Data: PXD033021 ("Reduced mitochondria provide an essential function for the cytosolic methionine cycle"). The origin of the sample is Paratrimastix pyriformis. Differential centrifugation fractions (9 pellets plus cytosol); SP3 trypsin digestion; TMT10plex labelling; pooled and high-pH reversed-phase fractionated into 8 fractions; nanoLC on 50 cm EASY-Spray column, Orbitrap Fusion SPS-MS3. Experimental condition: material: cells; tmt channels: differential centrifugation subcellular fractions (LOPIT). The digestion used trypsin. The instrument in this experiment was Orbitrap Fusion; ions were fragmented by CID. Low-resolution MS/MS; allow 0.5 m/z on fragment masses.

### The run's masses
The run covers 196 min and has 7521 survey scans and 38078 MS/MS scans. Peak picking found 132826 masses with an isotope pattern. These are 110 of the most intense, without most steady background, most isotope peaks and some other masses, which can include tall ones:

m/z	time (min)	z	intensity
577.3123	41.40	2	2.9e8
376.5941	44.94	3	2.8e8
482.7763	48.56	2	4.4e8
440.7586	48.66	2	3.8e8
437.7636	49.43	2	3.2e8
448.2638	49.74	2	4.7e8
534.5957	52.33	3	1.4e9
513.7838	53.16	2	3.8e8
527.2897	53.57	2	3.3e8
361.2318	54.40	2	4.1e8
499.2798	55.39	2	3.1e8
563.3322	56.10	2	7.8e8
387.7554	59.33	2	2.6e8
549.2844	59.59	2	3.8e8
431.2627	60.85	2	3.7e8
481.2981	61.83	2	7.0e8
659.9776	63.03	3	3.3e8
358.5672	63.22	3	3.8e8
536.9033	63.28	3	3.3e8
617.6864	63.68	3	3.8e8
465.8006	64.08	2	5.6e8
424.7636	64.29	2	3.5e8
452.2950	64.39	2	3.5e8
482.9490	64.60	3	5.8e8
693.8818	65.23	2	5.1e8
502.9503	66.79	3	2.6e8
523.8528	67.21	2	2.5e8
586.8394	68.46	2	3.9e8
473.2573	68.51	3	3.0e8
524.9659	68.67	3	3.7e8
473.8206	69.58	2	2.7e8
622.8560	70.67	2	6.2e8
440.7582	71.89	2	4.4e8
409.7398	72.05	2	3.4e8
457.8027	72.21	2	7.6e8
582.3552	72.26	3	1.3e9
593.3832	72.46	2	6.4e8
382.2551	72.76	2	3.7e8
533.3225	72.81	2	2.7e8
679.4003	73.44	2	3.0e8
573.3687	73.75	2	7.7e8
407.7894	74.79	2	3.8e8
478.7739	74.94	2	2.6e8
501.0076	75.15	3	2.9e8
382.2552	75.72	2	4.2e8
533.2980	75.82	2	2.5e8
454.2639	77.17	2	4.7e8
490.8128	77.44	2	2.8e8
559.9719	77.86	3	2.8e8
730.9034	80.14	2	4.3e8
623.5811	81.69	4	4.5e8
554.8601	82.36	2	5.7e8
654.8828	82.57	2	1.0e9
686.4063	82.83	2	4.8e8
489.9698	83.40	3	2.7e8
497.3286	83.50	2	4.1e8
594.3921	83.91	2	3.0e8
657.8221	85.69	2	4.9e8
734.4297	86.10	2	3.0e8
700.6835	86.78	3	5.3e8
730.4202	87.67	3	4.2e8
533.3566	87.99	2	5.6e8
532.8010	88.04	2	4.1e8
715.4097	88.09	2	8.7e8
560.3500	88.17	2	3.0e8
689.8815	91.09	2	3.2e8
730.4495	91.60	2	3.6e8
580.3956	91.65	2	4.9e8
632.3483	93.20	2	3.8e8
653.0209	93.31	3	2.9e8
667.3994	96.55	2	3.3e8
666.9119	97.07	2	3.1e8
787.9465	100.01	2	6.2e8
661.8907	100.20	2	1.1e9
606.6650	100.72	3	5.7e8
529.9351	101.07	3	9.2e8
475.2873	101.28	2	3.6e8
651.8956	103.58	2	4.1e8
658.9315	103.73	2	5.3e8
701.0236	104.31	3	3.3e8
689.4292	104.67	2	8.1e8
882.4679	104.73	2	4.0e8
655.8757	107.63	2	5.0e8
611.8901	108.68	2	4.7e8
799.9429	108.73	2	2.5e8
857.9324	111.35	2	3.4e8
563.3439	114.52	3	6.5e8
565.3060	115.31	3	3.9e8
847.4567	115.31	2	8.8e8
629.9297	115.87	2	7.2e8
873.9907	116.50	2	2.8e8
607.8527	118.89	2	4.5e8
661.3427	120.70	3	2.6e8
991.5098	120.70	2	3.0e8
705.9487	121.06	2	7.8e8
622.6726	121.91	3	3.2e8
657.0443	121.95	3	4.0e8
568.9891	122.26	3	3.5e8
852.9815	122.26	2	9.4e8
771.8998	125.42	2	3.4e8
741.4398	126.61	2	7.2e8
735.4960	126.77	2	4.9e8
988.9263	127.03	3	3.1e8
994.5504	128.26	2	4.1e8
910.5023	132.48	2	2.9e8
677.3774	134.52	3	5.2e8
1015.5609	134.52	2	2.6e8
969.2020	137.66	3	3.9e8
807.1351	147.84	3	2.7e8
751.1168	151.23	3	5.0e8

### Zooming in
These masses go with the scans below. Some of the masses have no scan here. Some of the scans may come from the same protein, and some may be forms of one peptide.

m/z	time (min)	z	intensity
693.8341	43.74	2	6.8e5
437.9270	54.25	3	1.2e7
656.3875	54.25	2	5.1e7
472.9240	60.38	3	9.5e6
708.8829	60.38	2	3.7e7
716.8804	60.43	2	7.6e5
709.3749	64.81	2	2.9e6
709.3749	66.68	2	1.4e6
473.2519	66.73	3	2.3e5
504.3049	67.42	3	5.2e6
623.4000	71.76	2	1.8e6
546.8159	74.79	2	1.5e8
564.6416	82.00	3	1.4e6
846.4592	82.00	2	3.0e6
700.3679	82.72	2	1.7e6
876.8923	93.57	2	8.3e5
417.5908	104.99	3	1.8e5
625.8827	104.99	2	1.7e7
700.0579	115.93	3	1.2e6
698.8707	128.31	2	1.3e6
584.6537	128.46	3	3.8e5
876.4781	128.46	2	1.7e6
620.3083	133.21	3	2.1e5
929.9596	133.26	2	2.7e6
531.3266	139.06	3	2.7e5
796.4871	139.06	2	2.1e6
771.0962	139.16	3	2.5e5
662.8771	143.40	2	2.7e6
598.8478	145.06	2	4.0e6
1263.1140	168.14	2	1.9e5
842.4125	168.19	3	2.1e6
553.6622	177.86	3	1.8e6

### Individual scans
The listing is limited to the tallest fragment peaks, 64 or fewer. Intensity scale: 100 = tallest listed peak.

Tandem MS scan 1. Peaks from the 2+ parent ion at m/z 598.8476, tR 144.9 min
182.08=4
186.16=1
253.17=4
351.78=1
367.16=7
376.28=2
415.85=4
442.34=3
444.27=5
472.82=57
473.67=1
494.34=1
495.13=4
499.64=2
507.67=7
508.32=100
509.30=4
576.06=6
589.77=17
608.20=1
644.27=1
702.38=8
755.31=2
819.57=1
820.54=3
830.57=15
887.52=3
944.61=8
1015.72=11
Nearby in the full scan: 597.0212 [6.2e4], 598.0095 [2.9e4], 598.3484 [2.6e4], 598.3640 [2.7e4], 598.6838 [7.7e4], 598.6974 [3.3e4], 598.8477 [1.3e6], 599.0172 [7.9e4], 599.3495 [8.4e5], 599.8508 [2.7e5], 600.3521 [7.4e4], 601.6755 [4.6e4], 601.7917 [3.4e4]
Assignments: {"182.08": "y1 +Y", "253.17": "y2 +A", "367.16": "y4 +GG", "495.13": "y5 +Q", "442.34": "b2 +[TMT6plex]-VL", "702.38": "b4 +FL", "830.57": "b5 +Q", "887.52": "b6 +G", "944.61": "b7 +G", "1015.72": "b8 +A", "589.77": "precursor-H2O++"}
Suggested sequence: [TMT6plex]-VLFLQGGAY - confident, 99%

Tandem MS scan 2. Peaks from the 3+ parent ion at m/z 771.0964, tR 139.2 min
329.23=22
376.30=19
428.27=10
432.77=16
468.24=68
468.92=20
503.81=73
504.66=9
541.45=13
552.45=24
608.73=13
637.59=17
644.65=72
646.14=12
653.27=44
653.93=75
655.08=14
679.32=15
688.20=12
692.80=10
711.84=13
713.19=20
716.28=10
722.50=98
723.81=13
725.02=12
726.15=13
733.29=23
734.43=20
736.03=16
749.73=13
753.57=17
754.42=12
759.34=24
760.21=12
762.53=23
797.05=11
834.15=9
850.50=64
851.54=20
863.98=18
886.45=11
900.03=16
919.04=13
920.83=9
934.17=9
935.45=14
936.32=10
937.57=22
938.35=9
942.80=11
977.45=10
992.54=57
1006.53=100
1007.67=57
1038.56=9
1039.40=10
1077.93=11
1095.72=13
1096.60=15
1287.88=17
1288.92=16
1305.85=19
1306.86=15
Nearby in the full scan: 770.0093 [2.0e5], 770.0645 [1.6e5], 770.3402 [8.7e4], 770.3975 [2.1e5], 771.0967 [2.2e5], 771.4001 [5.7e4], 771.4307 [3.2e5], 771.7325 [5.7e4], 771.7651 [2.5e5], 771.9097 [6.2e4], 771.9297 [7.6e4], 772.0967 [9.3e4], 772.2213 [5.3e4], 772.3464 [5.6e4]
Assignments: {"329.23": "y3 +GPR", "428.27": "y4 +V", "541.45": "y5 +L", "753.57": "y7 +VL", "850.50": "y8 +P", "937.57": "y9 +S", "1038.56": "y10 +T", "1095.72": "y11 +G", "1305.85": "y13 +PL", "653.27": "y13++", "733.29": "b5", "935.45": "b7 +MA", "468.24": "b7++", "1006.53": "b8 +A", "503.81": "b8++", "608.73": "b10++ +PL", "637.59": "b11++ +G", "942.80": "b17++", "992.54": "b18++ +V", "722.50": "b13-H2O++", "851.54": "y8 iso1", "936.32": "b7 iso1", "1007.67": "b8 iso1", "1306.86": "y13 iso1"}
Suggested sequence: [TMT6plex]-STSPMMAAPLGTSPVLLVGPR - confident, 99%

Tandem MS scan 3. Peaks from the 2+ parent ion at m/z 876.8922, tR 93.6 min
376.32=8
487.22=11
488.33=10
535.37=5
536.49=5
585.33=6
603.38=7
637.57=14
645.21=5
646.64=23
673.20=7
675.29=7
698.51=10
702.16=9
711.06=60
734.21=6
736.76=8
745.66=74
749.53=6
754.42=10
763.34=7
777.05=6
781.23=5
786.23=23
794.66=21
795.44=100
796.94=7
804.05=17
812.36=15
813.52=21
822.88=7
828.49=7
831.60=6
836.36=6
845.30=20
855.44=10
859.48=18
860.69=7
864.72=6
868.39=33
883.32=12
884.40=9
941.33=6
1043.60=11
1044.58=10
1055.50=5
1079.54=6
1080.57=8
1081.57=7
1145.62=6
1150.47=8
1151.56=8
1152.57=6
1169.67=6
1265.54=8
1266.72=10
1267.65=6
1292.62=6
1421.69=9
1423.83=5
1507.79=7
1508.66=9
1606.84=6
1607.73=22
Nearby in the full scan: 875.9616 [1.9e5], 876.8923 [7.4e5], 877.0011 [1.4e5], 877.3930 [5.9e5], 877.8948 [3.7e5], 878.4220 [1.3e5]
Assignments: {"941.33": "y8", "1055.50": "y9 +N", "535.37": "b3 +[TMT6plex]-ASF", "698.51": "b4 +Y", "812.36": "b5 +N", "883.32": "b6 +A", "1043.60": "b7 +C[Carbamidomethyl]", "1507.79": "b11", "1606.84": "b12 +V", "795.44": "b5-NH3", "855.44": "a6"}
Suggested sequence: [TMT6plex]-ASFYNAC[Carbamidomethyl]TM[Oxidation]ESVQ - confident, 99%

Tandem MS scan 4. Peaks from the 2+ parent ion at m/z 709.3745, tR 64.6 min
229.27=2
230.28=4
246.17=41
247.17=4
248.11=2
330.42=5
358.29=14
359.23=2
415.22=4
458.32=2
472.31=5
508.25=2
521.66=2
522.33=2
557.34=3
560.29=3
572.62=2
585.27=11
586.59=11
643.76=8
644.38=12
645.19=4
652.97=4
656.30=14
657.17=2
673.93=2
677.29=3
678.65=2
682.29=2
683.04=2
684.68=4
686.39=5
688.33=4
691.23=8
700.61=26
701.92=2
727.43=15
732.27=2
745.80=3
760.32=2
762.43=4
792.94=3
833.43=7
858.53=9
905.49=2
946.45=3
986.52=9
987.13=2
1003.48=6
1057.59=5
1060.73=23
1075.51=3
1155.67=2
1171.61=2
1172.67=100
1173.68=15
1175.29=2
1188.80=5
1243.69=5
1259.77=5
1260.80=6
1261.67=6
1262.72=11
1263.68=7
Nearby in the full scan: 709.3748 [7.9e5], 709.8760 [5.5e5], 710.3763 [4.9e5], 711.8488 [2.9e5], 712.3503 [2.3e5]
Assignments: {"246.17": "y2 +AR", "560.29": "y5 +QAN[Deamidated]", "691.23": "y6 +M", "762.43": "y7 +A", "833.43": "y8 +A", "946.45": "y9 +L", "1003.48": "y10 +G", "1060.73": "y11 +G", "358.29": "b1 +[TMT6plex]-Q", "472.31": "b3 +GG", "585.27": "b4 +L", "656.30": "b5 +A", "727.43": "b6 +A", "858.53": "b7 +M", "986.52": "b8 +Q", "1057.59": "b9 +A", "1172.67": "b10 +N[Deamidated]", "1243.69": "b11 +A", "1155.67": "b10-NH3", "557.34": "a4", "700.61": "precursor-H2O++", "359.23": "b1 iso1", "657.17": "b5 iso1", "1173.68": "b10 iso1"}
Suggested sequence: [TMT6plex]-QGGLAAMQAN[Deamidated]AR - confident, 99%

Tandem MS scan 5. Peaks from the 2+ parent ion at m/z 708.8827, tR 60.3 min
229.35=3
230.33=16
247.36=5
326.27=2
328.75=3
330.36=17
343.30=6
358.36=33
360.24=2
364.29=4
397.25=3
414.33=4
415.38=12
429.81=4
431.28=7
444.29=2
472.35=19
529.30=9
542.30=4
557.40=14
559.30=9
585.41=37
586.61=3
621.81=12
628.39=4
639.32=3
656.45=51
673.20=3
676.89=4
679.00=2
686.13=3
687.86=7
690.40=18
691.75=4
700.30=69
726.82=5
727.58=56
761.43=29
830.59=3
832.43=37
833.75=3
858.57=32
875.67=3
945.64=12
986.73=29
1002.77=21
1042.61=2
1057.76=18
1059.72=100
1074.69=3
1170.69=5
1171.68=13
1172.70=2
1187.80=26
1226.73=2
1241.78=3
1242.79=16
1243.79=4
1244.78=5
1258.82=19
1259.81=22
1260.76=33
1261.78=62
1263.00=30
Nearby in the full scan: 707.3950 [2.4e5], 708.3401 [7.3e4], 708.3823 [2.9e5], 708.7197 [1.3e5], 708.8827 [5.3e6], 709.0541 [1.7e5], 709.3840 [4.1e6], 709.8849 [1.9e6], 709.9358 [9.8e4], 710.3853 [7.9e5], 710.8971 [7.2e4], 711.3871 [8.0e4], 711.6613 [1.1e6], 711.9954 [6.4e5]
Relative to scan 4, the neutral mass is about 0.98 Da lighter. Recurring here: that scan's b1, b3, b4, b5, b6, b7, b8 and b9.
Assignments: {"360.24": "y3 +NAR", "431.28": "y4 +A", "559.30": "y5 +Q", "690.40": "y6 +M", "761.43": "y7 +A", "832.43": "y8 +A", "945.64": "y9 +L", "1002.77": "y10 +G", "1059.72": "y11 +G", "358.36": "b1 +[TMT6plex]-Q", "415.38": "b2 +G", "472.35": "b3 +G", "585.41": "b4 +L", "656.45": "b5 +A", "727.58": "b6 +A", "858.57": "b7 +M", "986.73": "b8 +Q", "1057.76": "b9 +A", "1171.68": "b10 +N", "1242.79": "b11 +A", "343.30": "y3-NH3", "414.33": "y4-NH3", "542.30": "y5-NH3", "1042.61": "y11-NH3", "397.25": "b2-H2O", "639.32": "b5-NH3", "330.36": "a1", "444.29": "a3", "557.40": "a4", "830.59": "a7", "700.30": "precursor-H2O++", "1172.70": "b10 iso1", "1243.79": "b11 iso1"}
Suggested sequence: [TMT6plex]-QGGLAAMQANAR - confident, 99%

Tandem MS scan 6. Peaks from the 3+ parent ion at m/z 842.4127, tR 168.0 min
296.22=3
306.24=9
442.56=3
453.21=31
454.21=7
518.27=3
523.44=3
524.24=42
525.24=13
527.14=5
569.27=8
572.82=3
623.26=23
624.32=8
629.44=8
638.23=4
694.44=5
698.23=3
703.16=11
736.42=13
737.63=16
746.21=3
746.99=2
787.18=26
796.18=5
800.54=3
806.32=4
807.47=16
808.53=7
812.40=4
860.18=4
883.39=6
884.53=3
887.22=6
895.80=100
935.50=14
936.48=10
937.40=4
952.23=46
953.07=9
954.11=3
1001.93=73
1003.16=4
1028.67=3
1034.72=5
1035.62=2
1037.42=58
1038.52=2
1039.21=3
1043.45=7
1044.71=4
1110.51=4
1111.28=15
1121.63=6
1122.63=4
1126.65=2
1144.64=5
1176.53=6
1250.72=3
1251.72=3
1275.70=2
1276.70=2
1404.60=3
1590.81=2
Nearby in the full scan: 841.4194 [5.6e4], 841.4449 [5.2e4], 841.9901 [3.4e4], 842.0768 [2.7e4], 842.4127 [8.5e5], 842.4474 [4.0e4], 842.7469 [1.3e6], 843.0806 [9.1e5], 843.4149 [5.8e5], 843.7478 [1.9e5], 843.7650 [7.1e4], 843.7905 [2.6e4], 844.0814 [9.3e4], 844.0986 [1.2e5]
Compared with scan 3, this peptide measures about 772.45 Da heavier. The peaks in common include that scan's b4, b5, b6 and b7.
Assignments: {"306.24": "y2 +MR", "453.21": "y3 +F", "524.24": "y4 +A", "623.26": "y5 +V", "736.42": "y6 +L", "807.47": "y7 +A", "935.50": "y8 +Q", "1034.72": "y9 +V", "1121.63": "y10 +S", "1250.72": "y11 +E", "698.23": "b4", "812.40": "b5 +N", "883.39": "b6 +A", "1043.45": "b7 +C[Carbamidomethyl]", "1144.64": "b8 +T", "1275.70": "b9 +M", "1404.60": "b10 +E", "703.16": "b10++", "746.21": "b11++ +S", "1590.81": "b12 +V", "895.80": "b14++ +QA", "952.23": "b15++ +L", "1001.93": "b16++ +V", "1037.42": "b17++ +A", "1110.51": "b18++ +F", "737.63": "b11-H2O++", "787.18": "b12-H2O++", "454.21": "y3 iso1", "525.24": "y4 iso1", "624.32": "y5 iso1", "808.53": "y7 iso1", "884.53": "b6 iso1", "936.48": "y8 iso1", "1035.62": "y9 iso1", "1122.63": "y10 iso1"}
Suggested sequence: [TMT6plex]-ASFYNAC[Carbamidomethyl]TMESVQALVAFMR - confident, 99%

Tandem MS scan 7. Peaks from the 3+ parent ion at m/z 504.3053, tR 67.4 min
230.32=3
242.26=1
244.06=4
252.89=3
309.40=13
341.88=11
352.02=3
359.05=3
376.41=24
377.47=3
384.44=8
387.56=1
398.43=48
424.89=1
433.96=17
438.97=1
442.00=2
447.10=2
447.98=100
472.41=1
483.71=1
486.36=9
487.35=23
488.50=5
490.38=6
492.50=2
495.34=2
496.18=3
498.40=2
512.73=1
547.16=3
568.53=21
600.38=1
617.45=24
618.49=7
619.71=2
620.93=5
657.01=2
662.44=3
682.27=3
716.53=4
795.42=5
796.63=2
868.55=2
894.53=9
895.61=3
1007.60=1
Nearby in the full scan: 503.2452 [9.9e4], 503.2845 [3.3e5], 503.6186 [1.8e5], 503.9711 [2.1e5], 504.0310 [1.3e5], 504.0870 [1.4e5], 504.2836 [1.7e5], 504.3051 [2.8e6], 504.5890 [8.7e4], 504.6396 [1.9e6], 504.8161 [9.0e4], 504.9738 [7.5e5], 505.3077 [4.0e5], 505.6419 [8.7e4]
Assignments: {"376.41": "y1 +K[TMT6plex]", "252.89": "y2++ +Q", "617.45": "y3 +I", "309.40": "y3++", "716.53": "y4 +V", "496.18": "b2 +[TMT6plex]-EH", "682.27": "b4 +AD", "341.88": "b4++", "795.42": "b5 +I", "398.43": "b5++", "894.53": "b6 +V", "447.98": "b6++", "1007.60": "b7 +I", "568.53": "b8++ +Q", "486.36": "y2-H2O", "487.35": "y2-NH3", "498.40": "precursor-H2O+++", "377.47": "y1 iso1", "488.50": "y2-NH3 iso1", "618.49": "y3 iso1", "895.61": "b6 iso1"}
Suggested sequence: [TMT6plex]-EHADIVIQK[TMT6plex] - confident, 99%

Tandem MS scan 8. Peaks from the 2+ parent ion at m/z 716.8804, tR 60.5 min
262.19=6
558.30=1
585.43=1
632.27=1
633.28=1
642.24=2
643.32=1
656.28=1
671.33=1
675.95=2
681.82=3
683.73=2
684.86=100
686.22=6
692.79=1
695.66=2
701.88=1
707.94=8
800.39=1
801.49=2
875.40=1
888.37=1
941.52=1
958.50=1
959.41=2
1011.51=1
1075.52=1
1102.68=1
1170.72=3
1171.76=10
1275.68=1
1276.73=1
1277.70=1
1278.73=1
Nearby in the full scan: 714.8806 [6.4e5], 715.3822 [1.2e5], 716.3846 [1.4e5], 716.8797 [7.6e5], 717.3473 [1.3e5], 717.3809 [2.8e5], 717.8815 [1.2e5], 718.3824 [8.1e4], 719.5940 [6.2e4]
Assignments: {"1170.72": "b10-NH3", "707.94": "precursor-H2O++"}
Suggested sequence: [TMT6plex]-QGGLAAM[Oxidation]QANAR - probable, 90%

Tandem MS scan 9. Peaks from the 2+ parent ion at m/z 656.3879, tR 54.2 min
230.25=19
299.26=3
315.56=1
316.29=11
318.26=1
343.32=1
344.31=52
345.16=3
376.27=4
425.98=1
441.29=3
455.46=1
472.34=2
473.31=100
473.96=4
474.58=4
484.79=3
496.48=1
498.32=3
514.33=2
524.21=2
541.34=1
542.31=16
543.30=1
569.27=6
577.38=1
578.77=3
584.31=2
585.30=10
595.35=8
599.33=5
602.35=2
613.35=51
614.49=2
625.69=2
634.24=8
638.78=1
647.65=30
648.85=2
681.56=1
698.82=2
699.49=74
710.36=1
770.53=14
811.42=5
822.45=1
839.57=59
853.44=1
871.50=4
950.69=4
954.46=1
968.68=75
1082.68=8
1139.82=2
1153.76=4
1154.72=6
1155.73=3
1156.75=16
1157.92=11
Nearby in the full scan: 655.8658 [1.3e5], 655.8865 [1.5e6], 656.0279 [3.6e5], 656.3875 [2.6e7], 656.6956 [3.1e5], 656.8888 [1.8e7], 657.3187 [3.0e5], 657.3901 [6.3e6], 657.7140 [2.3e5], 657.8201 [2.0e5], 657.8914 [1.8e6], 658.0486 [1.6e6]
Assignments: {"376.27": "y1 +K[TMT6plex]", "473.31": "y2 +P", "602.35": "y3 +E", "699.49": "y4 +P", "770.53": "y5 +A", "871.50": "y6 +T", "968.68": "y7 +P", "484.79": "y7++", "344.31": "b1 +[TMT6plex]-N", "441.29": "b2 +P", "542.31": "b3 +T", "613.35": "b4 +A", "839.57": "b6 +PE", "950.69": "y7-H2O", "524.21": "b3-H2O", "595.35": "b4-H2O", "316.29": "a1", "514.33": "a3", "811.42": "a6", "585.30": "y3-NH3 or a4", "647.65": "precursor-H2O++", "543.30": "b3 iso1", "614.49": "b4 iso1"}
Suggested sequence: [TMT6plex]-NPTAPEPK[TMT6plex] - confident, 99%

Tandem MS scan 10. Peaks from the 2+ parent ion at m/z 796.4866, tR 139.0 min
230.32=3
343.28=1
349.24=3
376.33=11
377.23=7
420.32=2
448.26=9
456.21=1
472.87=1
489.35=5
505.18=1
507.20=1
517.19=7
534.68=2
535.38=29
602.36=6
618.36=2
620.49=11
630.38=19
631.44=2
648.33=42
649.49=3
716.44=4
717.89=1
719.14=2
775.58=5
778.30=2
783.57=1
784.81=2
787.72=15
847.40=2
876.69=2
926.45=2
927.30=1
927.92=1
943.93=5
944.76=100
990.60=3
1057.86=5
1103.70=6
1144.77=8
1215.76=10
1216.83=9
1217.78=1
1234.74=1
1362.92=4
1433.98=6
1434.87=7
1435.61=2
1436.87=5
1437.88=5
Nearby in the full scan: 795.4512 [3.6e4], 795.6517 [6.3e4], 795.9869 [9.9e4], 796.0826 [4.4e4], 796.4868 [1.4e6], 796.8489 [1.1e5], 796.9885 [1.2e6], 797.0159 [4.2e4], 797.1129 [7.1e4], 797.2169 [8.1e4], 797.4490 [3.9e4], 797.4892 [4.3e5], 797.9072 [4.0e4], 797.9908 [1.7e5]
Assignments: {"376.33": "y1 +K[TMT6plex]", "489.35": "y2 +L", "602.36": "y3 +L", "716.44": "y4 +N", "944.76": "y6 +PM", "1057.86": "y7 +I", "1144.77": "y8 +S", "1215.76": "y9 +A", "448.26": "b2 +[TMT6plex]-FA", "535.38": "b3 +S", "648.33": "b4 +I", "990.60": "b7 +PMN", "1103.70": "b8 +L", "517.19": "b3-H2O", "630.38": "b4-H2O", "349.24": "a1", "620.49": "a4", "787.72": "precursor-H2O++", "631.44": "b4-H2O iso1", "649.49": "b4 iso1"}
Suggested sequence: [TMT6plex]-FASIPMNLLK[TMT6plex] - confident, 99%

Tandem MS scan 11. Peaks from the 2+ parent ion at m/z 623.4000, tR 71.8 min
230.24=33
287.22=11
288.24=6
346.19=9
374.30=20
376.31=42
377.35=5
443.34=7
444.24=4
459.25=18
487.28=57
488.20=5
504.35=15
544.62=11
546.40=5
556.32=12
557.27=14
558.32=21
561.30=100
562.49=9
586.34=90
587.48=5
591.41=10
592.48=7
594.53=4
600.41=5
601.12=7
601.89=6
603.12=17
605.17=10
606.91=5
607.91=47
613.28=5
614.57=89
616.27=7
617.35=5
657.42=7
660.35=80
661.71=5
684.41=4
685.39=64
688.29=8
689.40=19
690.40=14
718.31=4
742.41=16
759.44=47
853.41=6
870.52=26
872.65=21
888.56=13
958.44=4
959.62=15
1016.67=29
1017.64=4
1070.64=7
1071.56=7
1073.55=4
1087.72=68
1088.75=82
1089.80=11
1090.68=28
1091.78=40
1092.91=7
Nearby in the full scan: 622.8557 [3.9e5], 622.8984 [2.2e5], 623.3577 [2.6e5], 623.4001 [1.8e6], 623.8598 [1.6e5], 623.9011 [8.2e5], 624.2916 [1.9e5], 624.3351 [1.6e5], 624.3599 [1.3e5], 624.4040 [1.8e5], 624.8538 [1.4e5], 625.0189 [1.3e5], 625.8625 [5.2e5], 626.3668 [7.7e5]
Assignments: {"376.31": "y1 +K[TMT6plex]", "504.35": "y2 +Q", "561.30": "y3 +G", "660.35": "y4 +V", "759.44": "y5 +V", "872.65": "y6 +L", "959.62": "y7 +S", "287.22": "b1 +[TMT6plex]-G", "374.30": "b2 +S", "487.28": "b3 +L", "586.34": "b4 +V", "685.39": "b5 +V", "742.41": "b6 +G", "870.52": "b7 +Q", "853.41": "b7-NH3", "346.19": "a2", "459.25": "a3", "558.32": "a4", "657.42": "a5", "614.57": "precursor-H2O++", "377.35": "y1 iso1", "488.20": "b3 iso1", "562.49": "y3 iso1", "587.48": "b4 iso1"}
Suggested sequence: [TMT6plex]-GSLVVGQK[TMT6plex] - confident, 99%

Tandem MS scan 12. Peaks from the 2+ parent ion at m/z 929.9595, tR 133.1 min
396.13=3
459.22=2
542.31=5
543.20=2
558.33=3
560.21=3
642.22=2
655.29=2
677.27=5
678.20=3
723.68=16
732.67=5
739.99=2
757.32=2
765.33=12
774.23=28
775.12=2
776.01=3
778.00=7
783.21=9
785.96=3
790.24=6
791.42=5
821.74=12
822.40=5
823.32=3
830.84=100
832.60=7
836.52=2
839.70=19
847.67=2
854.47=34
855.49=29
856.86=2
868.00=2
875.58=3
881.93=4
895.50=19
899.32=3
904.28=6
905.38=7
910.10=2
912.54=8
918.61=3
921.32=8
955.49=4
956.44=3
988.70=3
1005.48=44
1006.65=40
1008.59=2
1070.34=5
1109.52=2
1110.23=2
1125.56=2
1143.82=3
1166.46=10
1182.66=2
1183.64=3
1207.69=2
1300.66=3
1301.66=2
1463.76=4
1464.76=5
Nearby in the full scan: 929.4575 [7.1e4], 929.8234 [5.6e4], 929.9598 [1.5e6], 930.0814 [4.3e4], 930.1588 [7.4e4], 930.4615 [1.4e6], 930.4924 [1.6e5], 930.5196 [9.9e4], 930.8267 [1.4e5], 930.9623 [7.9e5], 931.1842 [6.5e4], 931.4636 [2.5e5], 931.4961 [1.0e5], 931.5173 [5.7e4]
Assignments: {"396.13": "y3 +TIY", "757.32": "y6 +PTY", "854.47": "y7 +P", "955.49": "y8 +T", "459.22": "b2 +[TMT6plex]-ND", "677.27": "b4 +SM", "790.24": "b5 +L", "904.28": "b6 +N", "1005.48": "b7 +T", "1300.66": "b10 +PPT", "1463.76": "b11 +Y", "642.22": "y5-H2O", "836.52": "y7-H2O", "678.20": "b4 iso1", "1301.66": "b10 iso1"}
Suggested sequence: [TMT6plex]-NDSMLNTPPTYTIY - confident, 99%

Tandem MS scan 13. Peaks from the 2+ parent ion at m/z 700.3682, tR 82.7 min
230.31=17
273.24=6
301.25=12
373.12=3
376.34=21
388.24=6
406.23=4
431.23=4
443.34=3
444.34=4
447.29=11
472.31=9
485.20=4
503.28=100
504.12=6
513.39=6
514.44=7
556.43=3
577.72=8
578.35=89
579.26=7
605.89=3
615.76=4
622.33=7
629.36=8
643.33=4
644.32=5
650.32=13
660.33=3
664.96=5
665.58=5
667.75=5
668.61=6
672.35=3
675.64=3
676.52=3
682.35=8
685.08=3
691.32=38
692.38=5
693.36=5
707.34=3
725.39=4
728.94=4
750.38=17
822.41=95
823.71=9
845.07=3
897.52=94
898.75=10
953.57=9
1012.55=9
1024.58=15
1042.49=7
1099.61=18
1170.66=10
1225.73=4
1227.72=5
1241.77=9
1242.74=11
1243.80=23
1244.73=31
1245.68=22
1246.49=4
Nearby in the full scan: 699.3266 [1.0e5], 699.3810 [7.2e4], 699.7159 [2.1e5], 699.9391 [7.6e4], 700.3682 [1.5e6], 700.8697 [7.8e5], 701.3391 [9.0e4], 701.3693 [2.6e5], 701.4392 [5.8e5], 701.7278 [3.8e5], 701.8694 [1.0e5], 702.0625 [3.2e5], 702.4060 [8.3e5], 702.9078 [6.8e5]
Assignments: {"376.34": "y1 +K[TMT6plex]", "447.29": "y2 +A", "578.35": "y3 +M", "693.36": "y4 +D", "750.38": "y5 +G", "897.52": "y6 +F", "1012.55": "y7 +D", "1099.61": "y8 +S", "301.25": "b1 +[TMT6plex]-A", "388.24": "b2 +S", "503.28": "b3 +D", "650.32": "b4 +F", "707.34": "b5 +G", "822.41": "b6 +D", "953.57": "b7 +M", "1024.58": "b8 +A", "485.20": "b3-H2O", "273.24": "a1", "691.32": "precursor-H2O++", "504.12": "b3 iso1", "579.26": "y3 iso1"}
Suggested sequence: [TMT6plex]-ASDFGDMAK[TMT6plex] - confident, 99%

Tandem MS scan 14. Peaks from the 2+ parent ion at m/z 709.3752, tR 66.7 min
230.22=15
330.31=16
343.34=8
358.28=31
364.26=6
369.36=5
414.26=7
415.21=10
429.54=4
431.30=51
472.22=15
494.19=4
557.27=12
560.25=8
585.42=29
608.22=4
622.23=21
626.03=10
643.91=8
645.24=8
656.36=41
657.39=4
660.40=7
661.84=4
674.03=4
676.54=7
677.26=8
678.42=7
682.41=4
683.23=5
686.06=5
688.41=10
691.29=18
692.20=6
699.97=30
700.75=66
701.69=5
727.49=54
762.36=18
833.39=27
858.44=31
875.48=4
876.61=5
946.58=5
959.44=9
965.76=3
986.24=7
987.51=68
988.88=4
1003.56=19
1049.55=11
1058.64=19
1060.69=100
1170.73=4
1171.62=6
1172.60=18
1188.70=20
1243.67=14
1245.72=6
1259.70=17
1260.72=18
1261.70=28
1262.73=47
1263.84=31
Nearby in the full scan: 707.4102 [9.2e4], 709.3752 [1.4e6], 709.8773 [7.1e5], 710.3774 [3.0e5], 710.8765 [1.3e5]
Same precursor as scan 4, but 2 min later. A modification may sit on another residue here, which would move the fragments between the two sites. Recurring here: scan 4's b11, y5, y6, y7, y8, y9, y10 and y11.
Assignments: {"431.30": "y4", "560.25": "y5 +Q[Deamidated]", "691.29": "y6 +M", "762.36": "y7 +A", "833.39": "y8 +A", "946.58": "y9 +L", "1003.56": "y10 +G", "1060.69": "y11 +G", "358.28": "b1 +[TMT6plex]-Q", "415.21": "b2 +G", "472.22": "b3 +G", "585.42": "b4 +L", "656.36": "b5 +A", "727.49": "b6 +A", "858.44": "b7 +M", "987.51": "b8 +Q[Deamidated]", "1058.64": "b9 +A", "1172.60": "b10 +N", "1243.67": "b11 +A", "414.26": "y4-NH3", "330.31": "a1", "557.27": "a4", "700.75": "precursor-H2O++", "657.39": "b5 iso1", "692.20": "y6 iso1"}
Suggested sequence: [TMT6plex]-QGGLAAMQ[Deamidated]ANAR - confident, 99%

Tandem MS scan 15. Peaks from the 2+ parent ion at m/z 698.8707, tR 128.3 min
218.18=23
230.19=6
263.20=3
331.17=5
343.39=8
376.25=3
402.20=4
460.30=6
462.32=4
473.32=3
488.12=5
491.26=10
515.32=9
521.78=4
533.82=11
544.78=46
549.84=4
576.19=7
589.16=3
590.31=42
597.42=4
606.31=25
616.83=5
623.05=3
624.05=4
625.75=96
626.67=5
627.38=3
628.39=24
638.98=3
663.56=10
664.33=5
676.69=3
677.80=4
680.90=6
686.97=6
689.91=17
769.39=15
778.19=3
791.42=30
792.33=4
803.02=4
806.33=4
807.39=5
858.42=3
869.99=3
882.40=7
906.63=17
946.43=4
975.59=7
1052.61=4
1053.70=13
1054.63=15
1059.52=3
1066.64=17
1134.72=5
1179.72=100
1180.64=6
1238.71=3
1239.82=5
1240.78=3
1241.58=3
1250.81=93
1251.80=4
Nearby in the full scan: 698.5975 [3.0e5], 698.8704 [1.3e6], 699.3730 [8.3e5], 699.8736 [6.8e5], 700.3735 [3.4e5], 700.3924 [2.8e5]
Assignments: {"218.18": "y2 +AQ", "331.17": "y3 +I", "491.26": "y4 +C[Carbamidomethyl]", "606.31": "y5 +D", "769.39": "y6 +Y", "882.40": "y7 +L", "402.20": "b2 +[TMT6plex]-AT", "515.32": "b3 +L", "628.39": "b4 +L", "791.42": "b5 +Y", "906.63": "b6 +D", "1066.64": "b7 +C[Carbamidomethyl]", "1179.72": "b8 +I", "1250.81": "b9 +A", "473.32": "y4-H2O", "689.91": "precursor-H2O++", "792.33": "b5 iso1", "1180.64": "b8 iso1", "1251.80": "b9 iso1"}
Suggested sequence: [TMT6plex]-ATLLYDC[Carbamidomethyl]IAQ - confident, 99%

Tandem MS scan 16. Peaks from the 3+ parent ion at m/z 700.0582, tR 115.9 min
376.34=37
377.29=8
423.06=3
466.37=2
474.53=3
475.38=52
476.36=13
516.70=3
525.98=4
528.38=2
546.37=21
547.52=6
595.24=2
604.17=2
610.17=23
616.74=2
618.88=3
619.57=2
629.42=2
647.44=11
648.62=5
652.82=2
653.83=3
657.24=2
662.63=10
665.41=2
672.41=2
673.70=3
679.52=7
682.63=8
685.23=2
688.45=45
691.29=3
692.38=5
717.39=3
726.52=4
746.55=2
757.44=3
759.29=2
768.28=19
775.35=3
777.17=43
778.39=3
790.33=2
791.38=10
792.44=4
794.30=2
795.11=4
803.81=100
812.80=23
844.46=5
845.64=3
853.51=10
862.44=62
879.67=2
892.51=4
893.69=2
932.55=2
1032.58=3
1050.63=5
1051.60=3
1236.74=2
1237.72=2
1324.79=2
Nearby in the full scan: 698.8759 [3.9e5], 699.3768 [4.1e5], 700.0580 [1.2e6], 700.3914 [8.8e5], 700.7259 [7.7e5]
Assignments: {"376.34": "y1 +K[TMT6plex]", "475.38": "y2 +V", "546.37": "y3 +A", "647.44": "y4 +T", "862.44": "y6 +SQ", "692.38": "b4", "791.38": "b5 +V", "892.51": "b6 +T", "1050.63": "b8 +GT", "525.98": "b8++", "1236.74": "b9 +W", "618.88": "b9++", "662.63": "b10++ +S", "726.52": "b11++ +Q", "777.17": "b12++ +T", "812.80": "b13++ +A", "528.38": "y3-H2O", "629.42": "y4-H2O", "757.44": "y5-H2O", "844.46": "y6-H2O", "466.37": "b7-H2O++", "1032.58": "b8-H2O", "717.39": "b11-H2O++", "768.28": "b12-H2O++ or b12-NH3++", "377.29": "y1 iso1", "476.36": "y2 iso1", "547.52": "y3 iso1", "648.62": "y4 iso1", "792.44": "b5 iso1", "845.64": "y6-H2O iso1", "893.69": "b6 iso1", "1051.60": "b8 iso1"}
Suggested sequence: [TMT6plex]-ADYIVTGTWSQTAVK[TMT6plex] - confident, 99%

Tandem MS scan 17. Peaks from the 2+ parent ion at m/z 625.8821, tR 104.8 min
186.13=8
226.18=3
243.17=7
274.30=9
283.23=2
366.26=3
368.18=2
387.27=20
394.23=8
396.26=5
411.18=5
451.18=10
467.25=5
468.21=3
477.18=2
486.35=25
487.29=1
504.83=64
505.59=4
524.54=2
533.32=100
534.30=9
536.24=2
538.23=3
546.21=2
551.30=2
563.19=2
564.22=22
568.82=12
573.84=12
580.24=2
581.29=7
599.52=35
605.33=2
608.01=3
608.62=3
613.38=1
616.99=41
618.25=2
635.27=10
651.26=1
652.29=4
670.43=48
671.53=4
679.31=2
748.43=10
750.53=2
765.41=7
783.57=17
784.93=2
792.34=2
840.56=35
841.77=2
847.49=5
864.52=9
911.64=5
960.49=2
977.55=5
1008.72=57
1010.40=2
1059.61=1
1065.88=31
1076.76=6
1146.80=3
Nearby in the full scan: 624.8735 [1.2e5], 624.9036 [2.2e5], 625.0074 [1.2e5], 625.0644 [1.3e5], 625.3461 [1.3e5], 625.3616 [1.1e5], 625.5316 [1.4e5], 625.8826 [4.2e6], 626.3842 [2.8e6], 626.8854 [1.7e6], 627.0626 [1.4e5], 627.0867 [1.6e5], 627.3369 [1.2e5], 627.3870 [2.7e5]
Assignments: {"274.30": "y2 +VR", "387.27": "y3 +I", "486.35": "y4 +V", "599.52": "y5 +I", "670.43": "y6 +A", "783.57": "y7 +L", "840.56": "y8 +G", "911.64": "y9 +A", "1008.72": "y10 +P", "504.83": "y10++", "1065.88": "y11 +G", "533.32": "y11++", "568.82": "y12++ +A", "186.13": "b2 +NA", "243.17": "b3 +G", "411.18": "b5 +PA", "581.29": "b7 +GL", "652.29": "b8 +A", "765.41": "b9 +I", "864.52": "b10 +V", "977.55": "b11 +I", "1076.76": "b12 +V", "226.18": "b3-NH3", "394.23": "b5-NH3", "451.18": "b6-NH3", "564.22": "b7-NH3", "635.27": "b8-NH3", "748.43": "b9-NH3", "847.49": "b10-NH3", "960.49": "b11-NH3", "1059.61": "b12-NH3", "616.99": "precursor-H2O++", "487.29": "y4 iso1", "671.53": "y6 iso1"}
Suggested sequence: NAGPAGLAIVIVR - confident, 99%

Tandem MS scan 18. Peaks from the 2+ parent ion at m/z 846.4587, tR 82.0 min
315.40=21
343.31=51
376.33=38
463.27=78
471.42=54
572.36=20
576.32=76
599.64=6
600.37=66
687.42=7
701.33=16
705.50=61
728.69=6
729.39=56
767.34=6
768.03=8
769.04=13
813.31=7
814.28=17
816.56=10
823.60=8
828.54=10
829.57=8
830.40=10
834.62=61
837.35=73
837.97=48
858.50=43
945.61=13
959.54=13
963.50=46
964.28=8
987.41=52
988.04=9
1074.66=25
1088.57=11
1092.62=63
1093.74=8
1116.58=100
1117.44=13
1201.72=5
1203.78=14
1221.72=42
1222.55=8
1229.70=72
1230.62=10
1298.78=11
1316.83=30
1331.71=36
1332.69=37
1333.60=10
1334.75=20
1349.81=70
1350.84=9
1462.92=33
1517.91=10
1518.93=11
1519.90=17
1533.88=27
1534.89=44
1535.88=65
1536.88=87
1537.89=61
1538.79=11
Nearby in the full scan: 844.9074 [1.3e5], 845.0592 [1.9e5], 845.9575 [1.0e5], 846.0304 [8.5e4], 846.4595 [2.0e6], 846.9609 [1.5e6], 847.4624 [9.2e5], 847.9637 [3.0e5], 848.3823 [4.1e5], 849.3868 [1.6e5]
Assignments: {"376.33": "y1 +K[TMT6plex]", "463.27": "y2 +S", "576.32": "y3 +I", "705.50": "y4 +E", "834.62": "y5 +E", "963.50": "y6 +E", "1092.62": "y7 +E", "1221.72": "y8 +E", "1349.81": "y9 +Q", "343.31": "b1 +[TMT6plex]-I", "471.42": "b2 +Q", "600.37": "b3 +E", "729.39": "b4 +E", "858.50": "b5 +E", "987.41": "b6 +E", "1116.58": "b7 +E", "1229.70": "b8 +I", "1316.83": "b9 +S", "687.42": "y4-H2O", "816.56": "y5-H2O", "945.61": "y6-H2O", "1074.66": "y7-H2O", "1203.78": "y8-H2O", "1298.78": "b9-H2O", "315.40": "a1", "572.36": "a3", "701.33": "a4", "830.40": "a5", "959.54": "a6", "1088.57": "a7", "1201.72": "a8", "837.35": "precursor-H2O++", "1093.74": "y7 iso1", "1117.44": "b7 iso1", "1222.55": "y8 iso1", "1230.62": "b8 iso1", "1350.84": "y9 iso1"}
Suggested sequence: [TMT6plex]-IQEEEEEISK[TMT6plex] - confident, 99%

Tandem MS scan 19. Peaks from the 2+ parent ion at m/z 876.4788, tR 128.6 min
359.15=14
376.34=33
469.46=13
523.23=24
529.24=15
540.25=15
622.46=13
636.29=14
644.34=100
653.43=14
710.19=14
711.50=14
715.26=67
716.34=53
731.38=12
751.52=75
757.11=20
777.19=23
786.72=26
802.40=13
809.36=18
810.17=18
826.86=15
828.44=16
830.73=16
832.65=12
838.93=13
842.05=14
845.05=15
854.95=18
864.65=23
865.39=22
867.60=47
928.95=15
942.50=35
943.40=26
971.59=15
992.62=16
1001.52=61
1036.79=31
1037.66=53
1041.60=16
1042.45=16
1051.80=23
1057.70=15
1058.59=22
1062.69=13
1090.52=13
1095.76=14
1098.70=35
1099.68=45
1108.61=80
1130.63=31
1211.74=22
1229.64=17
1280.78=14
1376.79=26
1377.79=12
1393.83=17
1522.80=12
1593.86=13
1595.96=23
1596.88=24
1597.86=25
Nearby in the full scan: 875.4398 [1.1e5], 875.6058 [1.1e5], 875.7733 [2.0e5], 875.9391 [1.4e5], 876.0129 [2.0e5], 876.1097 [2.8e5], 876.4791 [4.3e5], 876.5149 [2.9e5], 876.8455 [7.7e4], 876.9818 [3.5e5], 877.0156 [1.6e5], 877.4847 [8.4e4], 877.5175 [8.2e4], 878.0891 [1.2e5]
Assignments: {"376.34": "y1 +K[TMT6plex]", "622.46": "y3 +VF", "751.52": "y4 +E", "1108.61": "y7 +LED", "1280.78": "y9 +GD", "1393.83": "y10 +L", "359.15": "b1 +[TMT6plex]-E", "529.24": "b3 +LG", "644.34": "b4 +D", "1001.52": "b7 +LED", "1130.63": "b8 +E", "1229.64": "b9 +V", "1376.79": "b10 or y10-NH3", "867.60": "precursor-H2O++"}
Suggested sequence: [TMT6plex]-ELGDLEDEVFK[TMT6plex] - confident, 99%

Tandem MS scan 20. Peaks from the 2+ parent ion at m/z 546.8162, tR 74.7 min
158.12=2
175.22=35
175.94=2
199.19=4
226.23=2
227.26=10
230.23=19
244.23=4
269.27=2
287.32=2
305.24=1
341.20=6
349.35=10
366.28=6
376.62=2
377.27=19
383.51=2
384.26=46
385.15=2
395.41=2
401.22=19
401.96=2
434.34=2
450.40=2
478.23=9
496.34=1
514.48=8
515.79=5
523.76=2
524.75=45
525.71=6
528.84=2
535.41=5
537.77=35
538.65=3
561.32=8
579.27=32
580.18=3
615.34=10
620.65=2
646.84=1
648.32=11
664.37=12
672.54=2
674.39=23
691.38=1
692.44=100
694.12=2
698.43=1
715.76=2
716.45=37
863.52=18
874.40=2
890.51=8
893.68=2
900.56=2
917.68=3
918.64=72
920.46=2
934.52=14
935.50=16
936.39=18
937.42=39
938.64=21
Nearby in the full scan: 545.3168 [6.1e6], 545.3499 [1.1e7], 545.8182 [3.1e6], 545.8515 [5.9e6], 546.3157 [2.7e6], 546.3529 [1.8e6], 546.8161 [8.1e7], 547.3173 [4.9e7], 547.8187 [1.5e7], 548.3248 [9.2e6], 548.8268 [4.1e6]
Assignments: {"175.22": "y1 +R", "401.22": "y3 +PE", "514.48": "y4 +I", "615.34": "y5 +T", "716.45": "y6 +T", "377.27": "b1 +[TMT6plex]-F", "478.23": "b2 +T", "579.27": "b3 +T", "692.44": "b4 +I", "918.64": "b6 +PE", "158.12": "y1-NH3", "384.26": "y3-NH3", "561.32": "b3-H2O", "674.39": "b4-H2O", "900.56": "b6-H2O", "349.35": "a1", "664.37": "a4", "890.51": "a6", "537.77": "precursor-H2O++", "385.15": "y3-NH3 iso1", "580.18": "b3 iso1"}
Suggested sequence: [TMT6plex]-FTTIPER - confident, 99%

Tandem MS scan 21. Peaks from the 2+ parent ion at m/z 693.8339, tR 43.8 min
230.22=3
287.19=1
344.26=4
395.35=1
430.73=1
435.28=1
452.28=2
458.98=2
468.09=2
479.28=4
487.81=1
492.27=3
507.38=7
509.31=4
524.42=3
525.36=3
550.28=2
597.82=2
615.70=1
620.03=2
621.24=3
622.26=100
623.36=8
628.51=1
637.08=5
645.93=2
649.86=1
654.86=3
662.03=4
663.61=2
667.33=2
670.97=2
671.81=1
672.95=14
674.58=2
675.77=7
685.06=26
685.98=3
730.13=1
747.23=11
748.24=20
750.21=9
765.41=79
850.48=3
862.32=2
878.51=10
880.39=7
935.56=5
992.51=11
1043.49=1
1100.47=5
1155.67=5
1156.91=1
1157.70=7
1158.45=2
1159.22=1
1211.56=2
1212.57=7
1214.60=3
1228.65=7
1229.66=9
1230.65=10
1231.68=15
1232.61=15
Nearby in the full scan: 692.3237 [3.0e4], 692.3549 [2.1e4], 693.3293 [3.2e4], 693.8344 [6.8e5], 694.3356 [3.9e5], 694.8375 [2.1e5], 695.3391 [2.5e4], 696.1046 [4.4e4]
Assignments: {"452.28": "y4", "509.31": "y5 +G", "765.41": "y7 +QQ", "880.39": "y8 +D", "1100.47": "y10 +GY", "287.19": "b1 +[TMT6plex]-G", "344.26": "b2 +G", "507.38": "b3 +Y", "622.26": "b4 +D", "750.21": "b5 +Q", "878.51": "b6 +Q", "935.56": "b7 +G", "992.51": "b8 +G", "1155.67": "b9 +Y", "1212.57": "b10 +G", "492.27": "y5-NH3", "479.28": "a3", "850.48": "a6", "685.06": "precursor-H2O++", "623.36": "b4 iso1"}
Suggested sequence: [TMT6plex]-GGYDQQGGYGR - confident, 99%

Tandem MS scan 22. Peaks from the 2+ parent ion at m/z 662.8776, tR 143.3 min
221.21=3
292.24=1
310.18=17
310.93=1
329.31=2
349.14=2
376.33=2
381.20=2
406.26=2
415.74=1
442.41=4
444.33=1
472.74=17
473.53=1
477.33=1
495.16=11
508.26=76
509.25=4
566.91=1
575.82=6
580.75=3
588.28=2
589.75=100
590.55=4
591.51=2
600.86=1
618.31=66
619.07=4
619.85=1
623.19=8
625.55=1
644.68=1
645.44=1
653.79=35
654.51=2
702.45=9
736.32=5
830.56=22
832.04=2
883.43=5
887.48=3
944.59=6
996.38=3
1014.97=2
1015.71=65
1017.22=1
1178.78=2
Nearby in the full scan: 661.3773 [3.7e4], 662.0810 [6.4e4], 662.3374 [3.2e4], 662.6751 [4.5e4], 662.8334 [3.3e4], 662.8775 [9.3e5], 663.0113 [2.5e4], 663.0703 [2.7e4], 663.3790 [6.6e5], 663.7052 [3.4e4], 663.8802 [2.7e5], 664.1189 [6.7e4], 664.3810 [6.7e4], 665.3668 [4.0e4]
Against scan 1, this peptide measures about 128.06 Da heavier. Recurring here: that scan's b2, b4, b5, b6, b7 and b8. Moved by the same mass: scan 1's y1 to 310.18 (y3 here), y4 to 495.16 (y6 here), y5 to 623.19 (y7 here).
Assignments: {"310.18": "y3 +YGA", "495.16": "y6 +GGA", "623.19": "y7 +Q", "736.32": "y8 +L", "883.43": "y9 +F", "996.38": "y10 +L", "329.31": "b1 +[TMT6plex]-V", "442.41": "b2 +L", "702.45": "b4 +FL", "830.56": "b5 +Q", "887.48": "b6 +G", "944.59": "b7 +G", "1015.71": "b8 +A", "653.79": "precursor-H2O++"}
Suggested sequence: [TMT6plex]-VLFLQGGAYGA - confident, 99%

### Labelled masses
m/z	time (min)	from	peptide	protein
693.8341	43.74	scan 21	[TMT6plex]-GGYDQQGGYGR	5'-3' exoribonuclease 2 (A0ABQ8UNX3)
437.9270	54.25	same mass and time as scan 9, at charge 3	[TMT6plex]-NPTAPEPK[TMT6plex]	Phosphoserine aminotransferase (A0ABQ8URU9)
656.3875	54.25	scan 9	[TMT6plex]-NPTAPEPK[TMT6plex]	Phosphoserine aminotransferase (A0ABQ8URU9)
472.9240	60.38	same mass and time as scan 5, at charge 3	[TMT6plex]-QGGLAAMQANAR	Phosphoserine aminotransferase (A0ABQ8URU9)
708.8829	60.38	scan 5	[TMT6plex]-QGGLAAMQANAR	Phosphoserine aminotransferase (A0ABQ8URU9)
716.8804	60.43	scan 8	[TMT6plex]-QGGLAAM[Oxidation]QANAR	Phosphoserine aminotransferase (A0ABQ8URU9)
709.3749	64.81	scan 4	[TMT6plex]-QGGLAAMQAN[Deamidated]AR	Phosphoserine aminotransferase (A0ABQ8URU9)
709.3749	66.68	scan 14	[TMT6plex]-QGGLAAMQ[Deamidated]ANAR	Phosphoserine aminotransferase (A0ABQ8URU9)
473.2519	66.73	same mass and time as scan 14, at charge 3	[TMT6plex]-QGGLAAMQ[Deamidated]ANAR	Phosphoserine aminotransferase (A0ABQ8URU9)
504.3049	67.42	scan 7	[TMT6plex]-EHADIVIQK[TMT6plex]	Uridine kinase (A0ABQ8UTL6)
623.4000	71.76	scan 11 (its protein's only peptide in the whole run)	[TMT6plex]-GSLVVGQK[TMT6plex]	Uncharacterized protein (A0ABQ8U746) (rests on one peptide)
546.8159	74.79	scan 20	[TMT6plex]-FTTIPER	Phosphoserine aminotransferase (A0ABQ8URU9)
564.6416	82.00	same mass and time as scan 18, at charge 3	[TMT6plex]-IQEEEEEISK[TMT6plex]	5'-3' exoribonuclease 2 (A0ABQ8UNX3)
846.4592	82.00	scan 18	[TMT6plex]-IQEEEEEISK[TMT6plex]	5'-3' exoribonuclease 2 (A0ABQ8UNX3)
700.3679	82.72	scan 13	[TMT6plex]-ASDFGDMAK[TMT6plex]	5'-3' exoribonuclease 2 (A0ABQ8UNX3)
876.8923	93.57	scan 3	[TMT6plex]-ASFYNAC[Carbamidomethyl]TM[Oxidation]ESVQ	Phosphoserine aminotransferase (A0ABQ8URU9)
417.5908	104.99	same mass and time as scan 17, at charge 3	NAGPAGLAIVIVR	Phosphoserine aminotransferase (A0ABQ8URU9)
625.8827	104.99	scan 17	NAGPAGLAIVIVR	Phosphoserine aminotransferase (A0ABQ8URU9)
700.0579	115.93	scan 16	[TMT6plex]-ADYIVTGTWSQTAVK[TMT6plex]	Phosphoserine aminotransferase (A0ABQ8URU9)
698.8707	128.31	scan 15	[TMT6plex]-ATLLYDC[Carbamidomethyl]IAQ	Phosphoserine aminotransferase (A0ABQ8URU9)
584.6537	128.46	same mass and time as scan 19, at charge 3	[TMT6plex]-ELGDLEDEVFK[TMT6plex]	5'-3' exoribonuclease 2 (A0ABQ8UNX3)
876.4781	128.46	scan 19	[TMT6plex]-ELGDLEDEVFK[TMT6plex]	5'-3' exoribonuclease 2 (A0ABQ8UNX3)
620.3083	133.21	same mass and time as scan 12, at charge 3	[TMT6plex]-NDSMLNTPPTYTIY	Phosphoserine aminotransferase (A0ABQ8URU9)
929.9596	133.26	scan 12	[TMT6plex]-NDSMLNTPPTYTIY	Phosphoserine aminotransferase (A0ABQ8URU9)
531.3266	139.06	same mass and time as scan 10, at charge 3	[TMT6plex]-FASIPMNLLK[TMT6plex]	Phosphoserine aminotransferase (A0ABQ8URU9)
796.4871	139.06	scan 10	[TMT6plex]-FASIPMNLLK[TMT6plex]	Phosphoserine aminotransferase (A0ABQ8URU9)
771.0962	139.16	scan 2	[TMT6plex]-STSPMMAAPLGTSPVLLVGPR	Uridine kinase (A0ABQ8UTL6)
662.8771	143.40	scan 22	[TMT6plex]-VLFLQGGAYGA	Phosphoserine aminotransferase (A0ABQ8URU9)
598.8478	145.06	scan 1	[TMT6plex]-VLFLQGGAY	Phosphoserine aminotransferase (A0ABQ8URU9)
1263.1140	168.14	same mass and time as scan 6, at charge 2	[TMT6plex]-ASFYNAC[Carbamidomethyl]TMESVQALVAFMR	Phosphoserine aminotransferase (A0ABQ8URU9)
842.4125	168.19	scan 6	[TMT6plex]-ASFYNAC[Carbamidomethyl]TMESVQALVAFMR	Phosphoserine aminotransferase (A0ABQ8URU9)
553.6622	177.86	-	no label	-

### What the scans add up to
- Scans 1, 3, 4, 5, 6, 8, 9, 10, 12, 14, 15, 16, 17, 20 and 22: 12 peptides of Phosphoserine aminotransferase (PAPYR_1542, A0ABQ8URU9). These scans cover residues 73-93, 99-113, 132-138, 205-217, 240-253, 265-276, 279-288, 345-364 and 370-377 of its 387 residues.
- Scans 2 and 7: 2 peptides of Uridine kinase (PAPYR_1120, A0ABQ8UTL6). These scans cover residues 229-237 and 281-301 of its 301 residues.
- Scans 13, 18, 19 and 21: 4 peptides of 5'-3' exoribonuclease 2 (PAPYR_5818, A0ABQ8UNX3). These scans cover residues 427-437, 468-477, 887-895 and 1265-1275 of its 1527 residues.